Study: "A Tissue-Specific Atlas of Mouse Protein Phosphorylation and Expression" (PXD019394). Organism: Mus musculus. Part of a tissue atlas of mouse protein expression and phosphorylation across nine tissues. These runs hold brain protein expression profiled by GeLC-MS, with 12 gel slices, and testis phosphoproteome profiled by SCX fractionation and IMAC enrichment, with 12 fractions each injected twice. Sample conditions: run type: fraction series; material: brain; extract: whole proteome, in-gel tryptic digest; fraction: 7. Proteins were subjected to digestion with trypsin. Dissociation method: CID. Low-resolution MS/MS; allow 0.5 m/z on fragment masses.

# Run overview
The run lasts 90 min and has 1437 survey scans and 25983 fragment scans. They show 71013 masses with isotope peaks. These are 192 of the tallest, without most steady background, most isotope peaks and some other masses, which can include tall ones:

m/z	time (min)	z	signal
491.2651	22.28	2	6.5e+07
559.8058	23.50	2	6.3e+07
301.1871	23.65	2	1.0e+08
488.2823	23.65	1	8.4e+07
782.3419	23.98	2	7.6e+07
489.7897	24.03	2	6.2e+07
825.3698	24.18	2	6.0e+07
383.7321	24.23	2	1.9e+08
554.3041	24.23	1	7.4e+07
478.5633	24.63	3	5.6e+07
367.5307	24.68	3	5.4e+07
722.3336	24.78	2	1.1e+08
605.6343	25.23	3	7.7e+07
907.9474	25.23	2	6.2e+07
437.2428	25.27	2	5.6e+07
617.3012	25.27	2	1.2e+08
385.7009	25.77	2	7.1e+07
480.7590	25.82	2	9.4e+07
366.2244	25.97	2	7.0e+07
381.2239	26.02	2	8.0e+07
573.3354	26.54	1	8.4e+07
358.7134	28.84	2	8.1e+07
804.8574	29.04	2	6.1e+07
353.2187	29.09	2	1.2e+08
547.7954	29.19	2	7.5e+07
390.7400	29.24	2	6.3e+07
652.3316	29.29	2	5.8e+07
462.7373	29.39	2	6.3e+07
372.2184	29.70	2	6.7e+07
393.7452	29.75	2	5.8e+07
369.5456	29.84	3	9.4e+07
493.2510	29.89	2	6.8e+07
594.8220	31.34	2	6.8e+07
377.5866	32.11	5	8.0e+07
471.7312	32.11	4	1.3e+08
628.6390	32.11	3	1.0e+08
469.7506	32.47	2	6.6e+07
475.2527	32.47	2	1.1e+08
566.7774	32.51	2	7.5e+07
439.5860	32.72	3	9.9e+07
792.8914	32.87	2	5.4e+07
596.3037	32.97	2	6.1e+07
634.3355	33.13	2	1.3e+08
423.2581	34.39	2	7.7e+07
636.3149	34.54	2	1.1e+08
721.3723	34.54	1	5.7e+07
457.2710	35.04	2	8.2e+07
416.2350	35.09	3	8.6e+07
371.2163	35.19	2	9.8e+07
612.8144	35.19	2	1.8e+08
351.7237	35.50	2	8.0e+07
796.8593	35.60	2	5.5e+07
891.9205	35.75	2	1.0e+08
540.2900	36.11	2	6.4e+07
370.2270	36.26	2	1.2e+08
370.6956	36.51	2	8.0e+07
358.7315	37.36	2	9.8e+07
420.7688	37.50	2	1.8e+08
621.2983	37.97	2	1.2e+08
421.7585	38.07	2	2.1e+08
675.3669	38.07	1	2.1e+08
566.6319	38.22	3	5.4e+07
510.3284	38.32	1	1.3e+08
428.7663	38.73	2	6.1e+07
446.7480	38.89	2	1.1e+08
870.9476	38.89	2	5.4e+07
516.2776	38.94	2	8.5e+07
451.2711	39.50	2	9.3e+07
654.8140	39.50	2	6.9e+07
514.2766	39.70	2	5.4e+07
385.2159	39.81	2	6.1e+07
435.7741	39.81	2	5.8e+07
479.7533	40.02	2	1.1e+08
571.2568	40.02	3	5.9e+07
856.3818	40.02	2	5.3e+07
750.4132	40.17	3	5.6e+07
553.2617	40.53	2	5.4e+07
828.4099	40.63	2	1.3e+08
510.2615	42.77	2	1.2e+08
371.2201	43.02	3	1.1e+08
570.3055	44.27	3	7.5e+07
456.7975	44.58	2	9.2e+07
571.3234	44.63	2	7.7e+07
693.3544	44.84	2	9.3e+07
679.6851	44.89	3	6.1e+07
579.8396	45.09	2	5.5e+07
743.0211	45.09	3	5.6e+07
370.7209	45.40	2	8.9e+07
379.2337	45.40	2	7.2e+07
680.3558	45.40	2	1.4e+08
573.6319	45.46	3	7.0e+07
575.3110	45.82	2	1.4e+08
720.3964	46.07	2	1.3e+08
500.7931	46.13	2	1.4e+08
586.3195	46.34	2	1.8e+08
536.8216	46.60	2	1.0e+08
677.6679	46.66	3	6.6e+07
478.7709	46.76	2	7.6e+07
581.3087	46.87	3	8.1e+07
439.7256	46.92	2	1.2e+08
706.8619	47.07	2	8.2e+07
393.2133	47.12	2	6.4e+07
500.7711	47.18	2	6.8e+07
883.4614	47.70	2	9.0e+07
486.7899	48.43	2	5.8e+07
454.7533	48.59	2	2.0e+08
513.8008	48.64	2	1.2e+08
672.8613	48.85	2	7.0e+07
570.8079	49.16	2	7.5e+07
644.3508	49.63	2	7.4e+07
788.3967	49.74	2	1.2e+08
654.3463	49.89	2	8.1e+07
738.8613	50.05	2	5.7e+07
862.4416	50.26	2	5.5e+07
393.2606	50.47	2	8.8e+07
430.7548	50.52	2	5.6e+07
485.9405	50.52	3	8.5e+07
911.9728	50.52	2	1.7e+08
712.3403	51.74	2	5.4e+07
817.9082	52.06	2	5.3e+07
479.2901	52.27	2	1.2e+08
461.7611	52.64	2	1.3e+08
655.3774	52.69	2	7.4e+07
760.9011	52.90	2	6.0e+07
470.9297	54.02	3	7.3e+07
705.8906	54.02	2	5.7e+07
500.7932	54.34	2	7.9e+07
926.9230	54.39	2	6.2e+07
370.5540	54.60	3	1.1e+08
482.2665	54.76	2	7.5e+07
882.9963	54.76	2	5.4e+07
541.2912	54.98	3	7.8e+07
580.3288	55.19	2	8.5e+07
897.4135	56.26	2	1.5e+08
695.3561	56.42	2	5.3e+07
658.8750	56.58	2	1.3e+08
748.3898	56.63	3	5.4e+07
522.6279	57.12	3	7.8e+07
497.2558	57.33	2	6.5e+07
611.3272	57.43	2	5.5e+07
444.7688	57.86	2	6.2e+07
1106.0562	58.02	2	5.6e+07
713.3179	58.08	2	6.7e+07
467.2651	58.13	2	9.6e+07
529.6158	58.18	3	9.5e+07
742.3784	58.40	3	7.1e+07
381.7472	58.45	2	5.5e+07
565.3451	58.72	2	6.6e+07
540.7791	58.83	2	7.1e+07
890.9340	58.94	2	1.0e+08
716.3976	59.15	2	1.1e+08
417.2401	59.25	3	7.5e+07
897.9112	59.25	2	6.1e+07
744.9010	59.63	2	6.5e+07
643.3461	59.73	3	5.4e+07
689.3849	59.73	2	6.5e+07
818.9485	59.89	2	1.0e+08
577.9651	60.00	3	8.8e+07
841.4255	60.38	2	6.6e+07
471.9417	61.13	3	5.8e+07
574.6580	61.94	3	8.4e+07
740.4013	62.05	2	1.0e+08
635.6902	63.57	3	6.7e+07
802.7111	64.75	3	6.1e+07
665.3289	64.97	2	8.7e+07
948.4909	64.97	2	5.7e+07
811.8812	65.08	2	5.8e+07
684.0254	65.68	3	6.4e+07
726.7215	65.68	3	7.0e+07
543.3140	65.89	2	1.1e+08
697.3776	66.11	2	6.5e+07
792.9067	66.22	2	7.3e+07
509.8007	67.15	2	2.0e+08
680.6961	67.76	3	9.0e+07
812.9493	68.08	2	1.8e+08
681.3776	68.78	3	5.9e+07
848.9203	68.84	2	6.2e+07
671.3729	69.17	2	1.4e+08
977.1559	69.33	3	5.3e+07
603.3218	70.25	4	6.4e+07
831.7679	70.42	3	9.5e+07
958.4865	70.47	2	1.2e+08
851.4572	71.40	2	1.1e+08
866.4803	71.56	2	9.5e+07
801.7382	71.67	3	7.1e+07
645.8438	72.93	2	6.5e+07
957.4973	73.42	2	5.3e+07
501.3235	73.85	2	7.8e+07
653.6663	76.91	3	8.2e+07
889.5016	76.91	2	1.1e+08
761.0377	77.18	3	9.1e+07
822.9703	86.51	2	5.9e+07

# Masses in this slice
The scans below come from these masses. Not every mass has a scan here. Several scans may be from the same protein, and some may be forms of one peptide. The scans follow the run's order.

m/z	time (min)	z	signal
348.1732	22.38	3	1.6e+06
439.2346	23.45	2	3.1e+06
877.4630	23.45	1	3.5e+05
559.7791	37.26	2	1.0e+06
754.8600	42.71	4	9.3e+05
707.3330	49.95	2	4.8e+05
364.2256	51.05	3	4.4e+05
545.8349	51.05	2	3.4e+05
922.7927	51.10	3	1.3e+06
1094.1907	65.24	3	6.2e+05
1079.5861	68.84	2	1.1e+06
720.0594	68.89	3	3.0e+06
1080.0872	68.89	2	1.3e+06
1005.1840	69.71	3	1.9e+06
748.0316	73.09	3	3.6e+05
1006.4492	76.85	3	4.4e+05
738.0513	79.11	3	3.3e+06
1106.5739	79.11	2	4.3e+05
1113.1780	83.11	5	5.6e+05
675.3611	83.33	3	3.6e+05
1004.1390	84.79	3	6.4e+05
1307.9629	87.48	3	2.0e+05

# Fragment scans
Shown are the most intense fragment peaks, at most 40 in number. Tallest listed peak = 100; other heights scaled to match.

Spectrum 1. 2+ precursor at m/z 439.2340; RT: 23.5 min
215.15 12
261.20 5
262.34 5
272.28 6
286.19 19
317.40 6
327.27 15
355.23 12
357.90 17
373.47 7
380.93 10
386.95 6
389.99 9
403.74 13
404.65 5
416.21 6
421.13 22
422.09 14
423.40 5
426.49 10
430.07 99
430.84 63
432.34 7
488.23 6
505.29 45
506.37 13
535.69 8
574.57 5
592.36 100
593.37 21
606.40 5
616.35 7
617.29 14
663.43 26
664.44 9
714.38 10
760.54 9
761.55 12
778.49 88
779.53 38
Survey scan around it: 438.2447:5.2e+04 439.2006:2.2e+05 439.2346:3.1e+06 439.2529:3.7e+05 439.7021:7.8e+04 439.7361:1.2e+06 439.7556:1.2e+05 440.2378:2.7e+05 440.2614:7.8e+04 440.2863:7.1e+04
Fragment annotation:
- y4, 505.29
- y5 +T, 606.40
- y7 +TA, 778.49
- b3 +VTA, 272.28
- b6 +TDK, 616.35
- b4-H2O, 355.23
- b7-NH3, 714.38
- y7++ or y3, 389.99
- prec-H2O++, 430.07
- y4 M+1, 506.37
- y7 M+1, 779.53
Match: VTATDKDK, 95%

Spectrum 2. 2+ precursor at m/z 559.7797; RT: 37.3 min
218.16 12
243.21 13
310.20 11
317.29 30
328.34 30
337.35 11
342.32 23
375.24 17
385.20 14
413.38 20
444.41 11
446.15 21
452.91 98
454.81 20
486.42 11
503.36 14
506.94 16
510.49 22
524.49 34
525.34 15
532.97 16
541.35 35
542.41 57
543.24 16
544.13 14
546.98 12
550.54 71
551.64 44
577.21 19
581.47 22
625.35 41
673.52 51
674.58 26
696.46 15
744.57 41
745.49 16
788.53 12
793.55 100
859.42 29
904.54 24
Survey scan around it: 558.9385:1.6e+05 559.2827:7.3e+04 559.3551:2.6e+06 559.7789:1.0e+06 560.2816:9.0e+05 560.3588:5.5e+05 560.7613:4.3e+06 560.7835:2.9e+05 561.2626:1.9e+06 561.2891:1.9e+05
Fragment annotation:
- y3 +PMK, 375.24
- y9, 859.42
- b3 +KMG, 317.29
- b8, 744.57
- b2-NH3, 243.21
- prec-H2O++, 550.54
Match: KMGGAMAPPMK, 98%

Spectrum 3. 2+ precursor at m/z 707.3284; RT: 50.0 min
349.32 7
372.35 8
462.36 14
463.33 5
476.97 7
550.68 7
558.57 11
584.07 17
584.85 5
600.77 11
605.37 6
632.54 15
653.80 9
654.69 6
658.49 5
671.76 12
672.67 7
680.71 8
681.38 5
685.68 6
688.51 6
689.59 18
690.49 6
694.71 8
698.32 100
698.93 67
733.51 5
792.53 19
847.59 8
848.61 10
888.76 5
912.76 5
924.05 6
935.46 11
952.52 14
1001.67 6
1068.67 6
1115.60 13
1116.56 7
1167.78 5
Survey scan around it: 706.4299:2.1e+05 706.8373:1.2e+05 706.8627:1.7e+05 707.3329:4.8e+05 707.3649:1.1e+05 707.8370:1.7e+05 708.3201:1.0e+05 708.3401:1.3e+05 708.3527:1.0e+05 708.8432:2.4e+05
Fragment annotation:
- y3 +SSR, 349.32
- y6 +GLL, 632.54
- y7 +C[Carbamidomethyl], 792.53
- y8++ +C[Carbamidomethyl], 476.97
- y9 +Y, 1115.60
- y9++, 558.57
- b5-NH3, 605.37
- b8-NH3, 935.46
- b4 or y4, 462.36
- y8 or b8, 952.52
- prec-H2O++, 698.32
- y9 M+1, 1116.56
Match: QGIYC[Carbamidomethyl]C[Carbamidomethyl]GLLSSR, 90%

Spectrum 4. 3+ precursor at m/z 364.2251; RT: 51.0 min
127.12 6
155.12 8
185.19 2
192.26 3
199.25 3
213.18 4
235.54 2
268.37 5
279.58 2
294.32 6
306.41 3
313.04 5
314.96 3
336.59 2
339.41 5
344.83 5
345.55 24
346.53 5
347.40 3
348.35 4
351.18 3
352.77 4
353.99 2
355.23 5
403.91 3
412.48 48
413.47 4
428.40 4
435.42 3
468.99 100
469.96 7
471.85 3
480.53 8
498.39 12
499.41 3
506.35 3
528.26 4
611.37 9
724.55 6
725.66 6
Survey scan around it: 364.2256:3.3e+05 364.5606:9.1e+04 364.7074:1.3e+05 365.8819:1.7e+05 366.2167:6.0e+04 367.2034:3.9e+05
Fragment annotation:
- y4, 498.39
- y5 +L, 611.37
- y5++, 306.41
- y6 +I, 724.55
- y7++ +V, 412.48
- y8++ +L, 468.99
- y9+++ +P, 345.55
- b2 +GP, 155.12
- b3 +L, 268.37
- b5 +VI, 480.53
- a2, 127.12
- y4 M+1, 499.41
Match: GPLVILDHVK, 99%

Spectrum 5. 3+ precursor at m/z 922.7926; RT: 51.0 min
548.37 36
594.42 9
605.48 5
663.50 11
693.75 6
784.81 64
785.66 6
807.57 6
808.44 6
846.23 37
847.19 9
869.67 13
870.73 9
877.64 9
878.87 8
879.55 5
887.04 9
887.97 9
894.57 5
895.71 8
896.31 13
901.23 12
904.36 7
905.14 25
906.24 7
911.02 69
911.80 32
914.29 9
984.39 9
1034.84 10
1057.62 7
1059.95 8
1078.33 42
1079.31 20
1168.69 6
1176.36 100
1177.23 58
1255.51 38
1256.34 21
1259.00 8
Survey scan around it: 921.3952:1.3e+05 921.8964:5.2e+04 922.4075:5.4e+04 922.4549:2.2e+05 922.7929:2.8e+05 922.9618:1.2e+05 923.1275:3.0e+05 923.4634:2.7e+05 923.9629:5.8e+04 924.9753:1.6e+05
Fragment annotation:
- y7, 877.64
- y15++, 846.23
- y17++ +LY, 984.39
- y18++ +T, 1034.84
- y19++ +S, 1078.33
- y21++ +PV, 1176.36
- y21+++, 784.81
- y23++ +SA, 1255.51
- b10-H2O, 1057.62
Match: QQSAPVSTLYPSTSNLLTNHQHEGR isolated at M+1, 30%; alternatively QQSAPVSTLYPSTSNLLTN[Deamidated]HQHEGR, 20%; alternatively QQSAPVSTLYPSTSN[Deamidated]LLTNHQHEGR, 20%; alternatively QQSAPVSTLYPSTSNLLTNHQ[Deamidated]HEGR, 10%; alternatively anything else, 20%

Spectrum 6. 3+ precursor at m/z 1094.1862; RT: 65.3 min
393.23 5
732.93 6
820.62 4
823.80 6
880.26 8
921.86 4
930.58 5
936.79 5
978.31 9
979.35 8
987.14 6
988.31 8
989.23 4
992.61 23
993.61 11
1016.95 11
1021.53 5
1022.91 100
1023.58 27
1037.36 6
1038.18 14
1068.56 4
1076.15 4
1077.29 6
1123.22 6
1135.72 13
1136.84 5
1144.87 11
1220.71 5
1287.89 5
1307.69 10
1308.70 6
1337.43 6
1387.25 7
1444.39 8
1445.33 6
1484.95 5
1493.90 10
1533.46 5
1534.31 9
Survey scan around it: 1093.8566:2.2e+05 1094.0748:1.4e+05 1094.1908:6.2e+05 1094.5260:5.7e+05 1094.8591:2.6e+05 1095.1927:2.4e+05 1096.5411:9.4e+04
Fragment annotation:
- y3 +VFK, 393.23
- y7, 820.62
- y9 +GD, 992.61
- y11 +EV, 1220.71
- y12 +S, 1307.69
- y18++, 1022.91
- y27++, 1533.46
- b16++, 930.58
- b17++ +L, 987.14
- b20++ +SEV, 1144.87
- b26++, 1444.39
- b27++ +V, 1493.90
- b18-H2O++, 1021.53
- b20-H2O++, 1135.72
- b17-H2O++ or b17-NH3++, 978.31
- y9 M+1, 993.61
- y12 M+1, 1308.70
Match: LTPPVQEEM[Oxidation]GHC[Carbamidomethyl]DSVYLSEVGDTQVVVFK isolated at M+1, 40%; alternatively LTPPVQ[Deamidated]EEM[Oxidation]GHC[Carbamidomethyl]DSVYLSEVGDTQVVVFK, 30%; alternatively anything else, 30%
The 1 Da shift has two readings: isotope or deamidation.

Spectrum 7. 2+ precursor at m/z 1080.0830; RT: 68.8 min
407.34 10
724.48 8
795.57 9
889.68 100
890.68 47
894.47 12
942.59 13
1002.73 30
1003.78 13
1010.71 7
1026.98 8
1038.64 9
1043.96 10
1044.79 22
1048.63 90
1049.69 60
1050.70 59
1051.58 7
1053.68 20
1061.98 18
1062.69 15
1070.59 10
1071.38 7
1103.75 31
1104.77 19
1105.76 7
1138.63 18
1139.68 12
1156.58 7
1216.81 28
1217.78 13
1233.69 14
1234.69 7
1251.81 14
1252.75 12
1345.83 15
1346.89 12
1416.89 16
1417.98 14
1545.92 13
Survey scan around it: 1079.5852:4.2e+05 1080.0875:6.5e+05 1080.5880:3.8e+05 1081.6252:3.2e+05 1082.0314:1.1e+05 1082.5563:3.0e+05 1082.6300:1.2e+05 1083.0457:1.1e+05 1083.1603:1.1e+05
Fragment annotation:
- y3 +PYK, 407.34
- y8, 889.68
- y9 +L, 1002.73
- y10 +T, 1103.75
- y11 +L, 1216.81
- y12 +E, 1345.83
- y13 +A, 1416.89
- y14 +E, 1545.92
- b8, 942.59
- b10 +LT, 1156.58
- b6-H2O, 724.48
- b7-H2O, 795.57
- b9-NH3, 1038.64
- b10-H2O, 1138.63
- b11-H2O, 1251.81
- prec-H2O++, 1070.59
- y8 M+1, 890.68
- y9 M+1, 1003.78
- y10 M+1, 1104.77
- b10-H2O M+1, 1139.68
- y11 M+1, 1217.78
- y12 M+1, 1346.89
- y13 M+1, 1417.98
Match: ELELQEAELTLPSLGKPYK isolated at M+1, 90%

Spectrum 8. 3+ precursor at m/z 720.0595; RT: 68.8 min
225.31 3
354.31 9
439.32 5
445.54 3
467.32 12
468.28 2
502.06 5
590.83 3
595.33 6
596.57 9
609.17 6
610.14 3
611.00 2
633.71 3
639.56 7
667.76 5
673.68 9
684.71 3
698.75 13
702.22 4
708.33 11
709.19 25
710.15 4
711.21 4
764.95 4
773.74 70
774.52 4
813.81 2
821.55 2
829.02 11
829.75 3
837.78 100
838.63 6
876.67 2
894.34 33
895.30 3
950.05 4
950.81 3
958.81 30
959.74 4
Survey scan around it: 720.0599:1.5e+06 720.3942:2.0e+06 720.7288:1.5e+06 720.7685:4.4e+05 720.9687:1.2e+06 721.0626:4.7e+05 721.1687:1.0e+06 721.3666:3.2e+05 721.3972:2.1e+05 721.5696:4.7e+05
Fragment annotation:
- y9++, 502.06
- y12++ +ELT, 673.68
- y13++ +A, 709.19
- y14++ +E, 773.74
- y15++ +Q, 837.78
- y16++ +L, 894.34
- y16+++, 596.57
- y17++ +E, 958.81
- b16++, 876.67
- b3-H2O, 354.31
- b5-H2O, 595.33
- b4-H2O or y13-H2O+++, 467.32
Match: ELELQEAELTLPSLGKPYK, 99%

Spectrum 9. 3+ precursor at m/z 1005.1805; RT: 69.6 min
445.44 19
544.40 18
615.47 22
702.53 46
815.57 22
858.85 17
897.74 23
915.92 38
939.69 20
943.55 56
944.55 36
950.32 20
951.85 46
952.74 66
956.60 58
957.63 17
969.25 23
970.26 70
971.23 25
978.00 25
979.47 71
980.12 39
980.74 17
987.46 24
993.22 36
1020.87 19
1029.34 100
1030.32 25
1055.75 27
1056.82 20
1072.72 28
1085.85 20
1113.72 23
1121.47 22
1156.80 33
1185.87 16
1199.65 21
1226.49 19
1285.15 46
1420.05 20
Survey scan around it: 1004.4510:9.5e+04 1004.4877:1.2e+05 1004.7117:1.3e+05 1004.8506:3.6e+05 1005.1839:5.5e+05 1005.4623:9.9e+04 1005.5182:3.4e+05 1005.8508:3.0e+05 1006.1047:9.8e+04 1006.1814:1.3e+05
Fragment annotation:
- y4, 445.44
- y5 +V, 544.40
- y6 +A, 615.47
- y7 +S, 702.53
- y8 +L, 815.57
- y9 +Q, 943.55
- y11 +GI, 1113.72
- y17++, 858.85
- y18++ +N, 915.92
- y19++ +Q, 980.12
- y20++ +V, 1029.34
- y22++ +AI, 1121.47
- b9, 956.60
- b10 +V, 1055.75
- b19++, 979.47
- b22++ +IQL, 1156.80
- b25++ +SAV, 1285.15
- y9 M+1, 944.55
- b9 M+1, 957.63
Match: VQNTSLEAIVQNASSDN[Deamidated]QGIQLSAVQAAR, 60%; alternatively VQNTSLEAIVQNASSDNQ[Deamidated]GIQLSAVQAAR, 15%; alternatively VQNTSLEAIVQN[Deamidated]ASSDNQGIQLSAVQAAR, 15%
Too few site-determining ions to place the modification firmly.

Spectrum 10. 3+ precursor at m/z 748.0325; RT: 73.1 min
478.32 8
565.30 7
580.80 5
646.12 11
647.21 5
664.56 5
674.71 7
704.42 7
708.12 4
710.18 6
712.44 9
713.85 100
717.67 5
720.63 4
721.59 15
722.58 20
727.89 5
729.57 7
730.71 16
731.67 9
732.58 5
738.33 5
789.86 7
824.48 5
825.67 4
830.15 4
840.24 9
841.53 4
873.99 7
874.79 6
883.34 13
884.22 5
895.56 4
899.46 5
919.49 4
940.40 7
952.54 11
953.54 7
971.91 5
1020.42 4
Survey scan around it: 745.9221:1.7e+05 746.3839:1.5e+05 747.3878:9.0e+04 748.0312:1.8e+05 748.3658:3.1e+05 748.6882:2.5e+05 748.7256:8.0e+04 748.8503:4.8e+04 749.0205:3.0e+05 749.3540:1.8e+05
Fragment annotation:
- y4, 478.32
- y5 +S, 565.30
- y7 +C[Carbamidomethyl]V, 824.48
- y8 +A, 895.56
- y9 +G, 952.54
- b12++, 646.12
- b17++, 883.34
- y9 M+1, 953.54
Match: DPHVAMQALTLLGAC[Carbamidomethyl]VSNC[Carbamidomethyl]GK, 80%; alternatively anything else, 20%

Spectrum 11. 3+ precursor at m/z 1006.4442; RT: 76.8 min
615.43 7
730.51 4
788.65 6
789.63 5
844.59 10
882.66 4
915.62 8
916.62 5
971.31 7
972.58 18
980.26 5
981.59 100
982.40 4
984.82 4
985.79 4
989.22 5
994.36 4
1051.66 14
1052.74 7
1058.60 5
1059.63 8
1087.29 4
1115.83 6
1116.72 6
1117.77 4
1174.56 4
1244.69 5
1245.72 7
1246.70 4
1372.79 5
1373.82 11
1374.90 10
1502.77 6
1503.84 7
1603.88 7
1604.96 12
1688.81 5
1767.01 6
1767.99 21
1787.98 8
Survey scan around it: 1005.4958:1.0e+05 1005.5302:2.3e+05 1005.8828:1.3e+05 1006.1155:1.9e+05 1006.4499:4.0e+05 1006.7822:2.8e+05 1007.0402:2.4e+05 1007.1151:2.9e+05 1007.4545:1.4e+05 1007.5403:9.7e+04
Fragment annotation:
- y5, 615.43
- y6 +D, 730.51
- y7 +N, 844.59
- y8 +A, 915.62
- b13, 1502.77
- y8 M+1, 916.62
- b13 M+1, 1503.84
Match: SDFEEN[Deamidated]GSM[Oxidation]DNVC[Carbamidomethyl]LFLNLANDPTIER, 40%; alternatively SDFEENGSM[Oxidation]DN[Deamidated]VC[Carbamidomethyl]LFLNLANDPTIER, 5%; alternatively anything else, 55%
Too few site-determining ions to place the modification firmly.

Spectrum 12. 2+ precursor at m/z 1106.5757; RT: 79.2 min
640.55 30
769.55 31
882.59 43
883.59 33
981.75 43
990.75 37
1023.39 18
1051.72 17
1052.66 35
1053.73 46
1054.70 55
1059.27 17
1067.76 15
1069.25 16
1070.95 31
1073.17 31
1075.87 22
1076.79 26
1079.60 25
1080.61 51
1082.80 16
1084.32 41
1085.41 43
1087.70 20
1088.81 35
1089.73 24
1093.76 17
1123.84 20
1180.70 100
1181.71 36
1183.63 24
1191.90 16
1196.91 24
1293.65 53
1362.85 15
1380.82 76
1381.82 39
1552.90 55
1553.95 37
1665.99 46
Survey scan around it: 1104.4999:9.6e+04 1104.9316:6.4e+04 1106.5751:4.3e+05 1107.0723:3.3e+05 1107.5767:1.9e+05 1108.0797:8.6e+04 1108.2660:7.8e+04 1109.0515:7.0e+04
Fragment annotation:
- y5, 640.55
- y6 +E, 769.55
- y7 +I, 882.59
- y8 +V, 981.75
- y9 +A, 1052.66
- y10 +A, 1123.84
- y11 +G, 1180.70
- y12 +I, 1293.65
- y13 +S, 1380.82
- y15 +GD, 1552.90
- y16 +L, 1665.99
- y19++ +TNV, 990.75
- y13-H2O, 1362.85
- y11 M+1, 1181.71
- y13 M+1, 1381.82
- y15 M+1, 1553.95
Match: TMTNVLGDSIGAAVIEHLSQR, 99%

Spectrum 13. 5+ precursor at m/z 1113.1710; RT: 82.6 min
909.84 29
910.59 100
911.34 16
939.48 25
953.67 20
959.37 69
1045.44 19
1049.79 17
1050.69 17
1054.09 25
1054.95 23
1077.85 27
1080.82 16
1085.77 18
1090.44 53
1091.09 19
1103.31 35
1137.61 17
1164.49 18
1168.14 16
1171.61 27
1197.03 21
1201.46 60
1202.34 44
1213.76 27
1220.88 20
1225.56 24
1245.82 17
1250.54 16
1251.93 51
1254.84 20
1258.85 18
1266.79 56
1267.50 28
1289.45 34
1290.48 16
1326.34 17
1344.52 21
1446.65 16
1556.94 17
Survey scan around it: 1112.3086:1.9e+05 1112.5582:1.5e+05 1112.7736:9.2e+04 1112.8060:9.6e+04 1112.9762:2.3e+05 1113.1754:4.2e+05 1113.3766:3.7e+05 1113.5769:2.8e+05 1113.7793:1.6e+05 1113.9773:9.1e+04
Fragment annotation: -
Match: unknown

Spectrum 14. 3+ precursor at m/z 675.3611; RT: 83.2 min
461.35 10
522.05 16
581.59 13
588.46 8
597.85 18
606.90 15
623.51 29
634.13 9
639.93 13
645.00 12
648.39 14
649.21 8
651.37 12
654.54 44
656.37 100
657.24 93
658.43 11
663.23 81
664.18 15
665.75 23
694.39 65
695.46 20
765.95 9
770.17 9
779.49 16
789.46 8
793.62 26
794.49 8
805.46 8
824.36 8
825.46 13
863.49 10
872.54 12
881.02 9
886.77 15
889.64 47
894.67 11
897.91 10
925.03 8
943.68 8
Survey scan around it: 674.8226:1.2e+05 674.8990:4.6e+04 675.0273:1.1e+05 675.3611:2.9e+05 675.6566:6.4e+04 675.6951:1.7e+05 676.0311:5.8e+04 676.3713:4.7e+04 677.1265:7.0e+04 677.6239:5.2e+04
Fragment annotation:
- y4, 623.51
- y5 +A, 694.39
- y6 +V, 793.62
- y7 +T, 894.67
- b9, 943.68
- b10++ +V, 522.05
- b13++ or y12-H2O++, 665.75
- y5 M+1, 695.46
- y6 M+1, 794.49
Match: VYIATQGPIVSTVADFWR isolated at M+1, 90%

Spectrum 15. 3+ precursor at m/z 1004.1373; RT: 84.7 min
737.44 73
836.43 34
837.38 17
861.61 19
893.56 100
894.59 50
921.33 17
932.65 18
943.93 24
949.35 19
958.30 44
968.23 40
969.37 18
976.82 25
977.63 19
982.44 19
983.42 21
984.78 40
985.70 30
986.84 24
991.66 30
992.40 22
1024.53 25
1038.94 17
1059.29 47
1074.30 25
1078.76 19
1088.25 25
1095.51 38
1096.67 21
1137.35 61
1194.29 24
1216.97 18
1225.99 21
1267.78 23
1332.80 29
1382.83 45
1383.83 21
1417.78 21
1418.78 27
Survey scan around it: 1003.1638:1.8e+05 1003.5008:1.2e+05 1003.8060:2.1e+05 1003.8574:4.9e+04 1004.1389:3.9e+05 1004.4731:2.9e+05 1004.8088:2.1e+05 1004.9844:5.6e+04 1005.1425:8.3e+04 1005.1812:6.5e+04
Fragment annotation:
- y6, 737.44
- y7 +V, 836.43
- y8 +G, 893.56
- y9 +M, 1024.53
- y10 +A, 1095.51
- b17++, 958.30
- b19++ +AM, 1059.29
- b21++ +GV, 1137.35
- b22++ +N, 1194.29
- b23++ +M[Oxidation], 1267.78
- b25++ +ET, 1382.83
- b18-H2O++, 984.78
- b20-H2O++, 1078.76
- y7 M+1, 837.38
- y10 M+1, 1096.67
Match: SKDVVDYSEENFAIVFAAMGVNM[Oxidation]ETAR isolated at M+1, 60%; alternatively SKDVVDYSEEN[Deamidated]FAIVFAAMGVNM[Oxidation]ETAR, 20%; alternatively anything else, 20%
The 1 Da shift has two readings: isotope or deamidation.

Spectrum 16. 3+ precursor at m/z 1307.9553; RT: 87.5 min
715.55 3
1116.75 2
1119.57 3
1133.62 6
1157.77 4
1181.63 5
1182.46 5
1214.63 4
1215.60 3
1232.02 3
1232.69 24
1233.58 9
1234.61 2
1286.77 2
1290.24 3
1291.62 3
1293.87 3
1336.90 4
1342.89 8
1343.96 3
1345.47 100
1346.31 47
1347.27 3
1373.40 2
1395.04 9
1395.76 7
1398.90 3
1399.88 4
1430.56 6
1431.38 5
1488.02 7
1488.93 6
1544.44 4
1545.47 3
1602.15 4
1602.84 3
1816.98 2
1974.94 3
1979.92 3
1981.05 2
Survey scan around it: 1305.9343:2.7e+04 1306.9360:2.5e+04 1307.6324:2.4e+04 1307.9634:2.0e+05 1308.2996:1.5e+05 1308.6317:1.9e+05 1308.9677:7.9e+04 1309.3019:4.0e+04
Fragment annotation:
- y7, 715.55
- y11, 1157.77
- y13 +IK, 1398.90
- y21++, 1181.63
- y24++ +PET, 1345.47
- y25++ +V, 1395.04
- y26++ +A, 1430.56
- y27++ +D, 1488.02
- y28++ +L, 1544.44
- y29++ +D, 1602.15
- b10, 1133.62
- b11 +V, 1232.69
- b11-H2O, 1214.63
- b11-H2O M+1, 1215.60
- b11 M+1, 1233.58
Match: VEDDFLDLDAVPETPVFDC[Carbamidomethyl]VMDIKPETDPASLTVK isolated at M+1, 90%

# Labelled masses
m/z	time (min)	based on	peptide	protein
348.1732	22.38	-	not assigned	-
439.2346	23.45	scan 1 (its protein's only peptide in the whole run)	VTATDKDK	Celsr3 (rests on one peptide)
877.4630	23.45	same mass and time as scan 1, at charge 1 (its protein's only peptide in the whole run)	VTATDKDK	Celsr3 (rests on one peptide)
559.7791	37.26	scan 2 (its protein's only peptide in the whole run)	KMGGAMAPPMK	Chd7 (rests on one peptide)
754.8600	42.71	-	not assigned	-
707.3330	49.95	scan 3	QGIYC[Carbamidomethyl]C[Carbamidomethyl]GLLSSR	Pgbd5
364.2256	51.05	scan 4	GPLVILDHVK	Atp6v1b2
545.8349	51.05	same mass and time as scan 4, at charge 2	GPLVILDHVK	Atp6v1b2
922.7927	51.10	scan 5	QQSAPVSTLYPSTSNLLTNHQHEGR isolated at M+1 (only a guess)	Stam, if the peptide is right
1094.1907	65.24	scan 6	LTPPVQEEM[Oxidation]GHC[Carbamidomethyl]DSVYLSEVGDTQVVVFK isolated at M+1 (only a guess)	Cct8, if the peptide is right
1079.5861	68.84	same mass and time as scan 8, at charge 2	ELELQEAELTLPSLGKPYK	Slc1a6
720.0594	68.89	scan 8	ELELQEAELTLPSLGKPYK	Slc1a6
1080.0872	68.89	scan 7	ELELQEAELTLPSLGKPYK isolated at M+1	Slc1a6
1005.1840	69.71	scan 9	VQNTSLEAIVQNASSDN[Deamidated]QGIQLSAVQAAR (site uncertain)	Kpna4
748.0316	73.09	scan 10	DPHVAMQALTLLGAC[Carbamidomethyl]VSNC[Carbamidomethyl]GK (uncertain)	Stam, if the peptide is right
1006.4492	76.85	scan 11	SDFEEN[Deamidated]GSM[Oxidation]DNVC[Carbamidomethyl]LFLNLANDPTIER (only a guess)	Atp6v1b2, if the peptide is right
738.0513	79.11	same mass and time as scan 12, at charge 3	TMTNVLGDSIGAAVIEHLSQR	Slc1a6
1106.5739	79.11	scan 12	TMTNVLGDSIGAAVIEHLSQR	Slc1a6
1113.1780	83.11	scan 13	not assigned	-
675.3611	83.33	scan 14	VYIATQGPIVSTVADFWR isolated at M+1	Ptpn5
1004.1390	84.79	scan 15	SKDVVDYSEENFAIVFAAMGVNM[Oxidation]ETAR isolated at M+1 (uncertain)	Atp6v1b2, if the peptide is right
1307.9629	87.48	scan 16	VEDDFLDLDAVPETPVFDC[Carbamidomethyl]VMDIKPETDPASLTVK isolated at M+1	Ptpn5

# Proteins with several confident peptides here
- Scans 7, 8 and 12: 2 peptides of Excitatory amino acid transporter 4 (Slc1a6, O35544). These scans cover residues 502-541 of its 561 residues.
- Scans 14 and 16: 2 peptides of Tyrosine-protein phosphatase non-receptor type 5 (Ptpn5, P54830). These scans cover residues 177-211 and 344-361 of its 541 residues.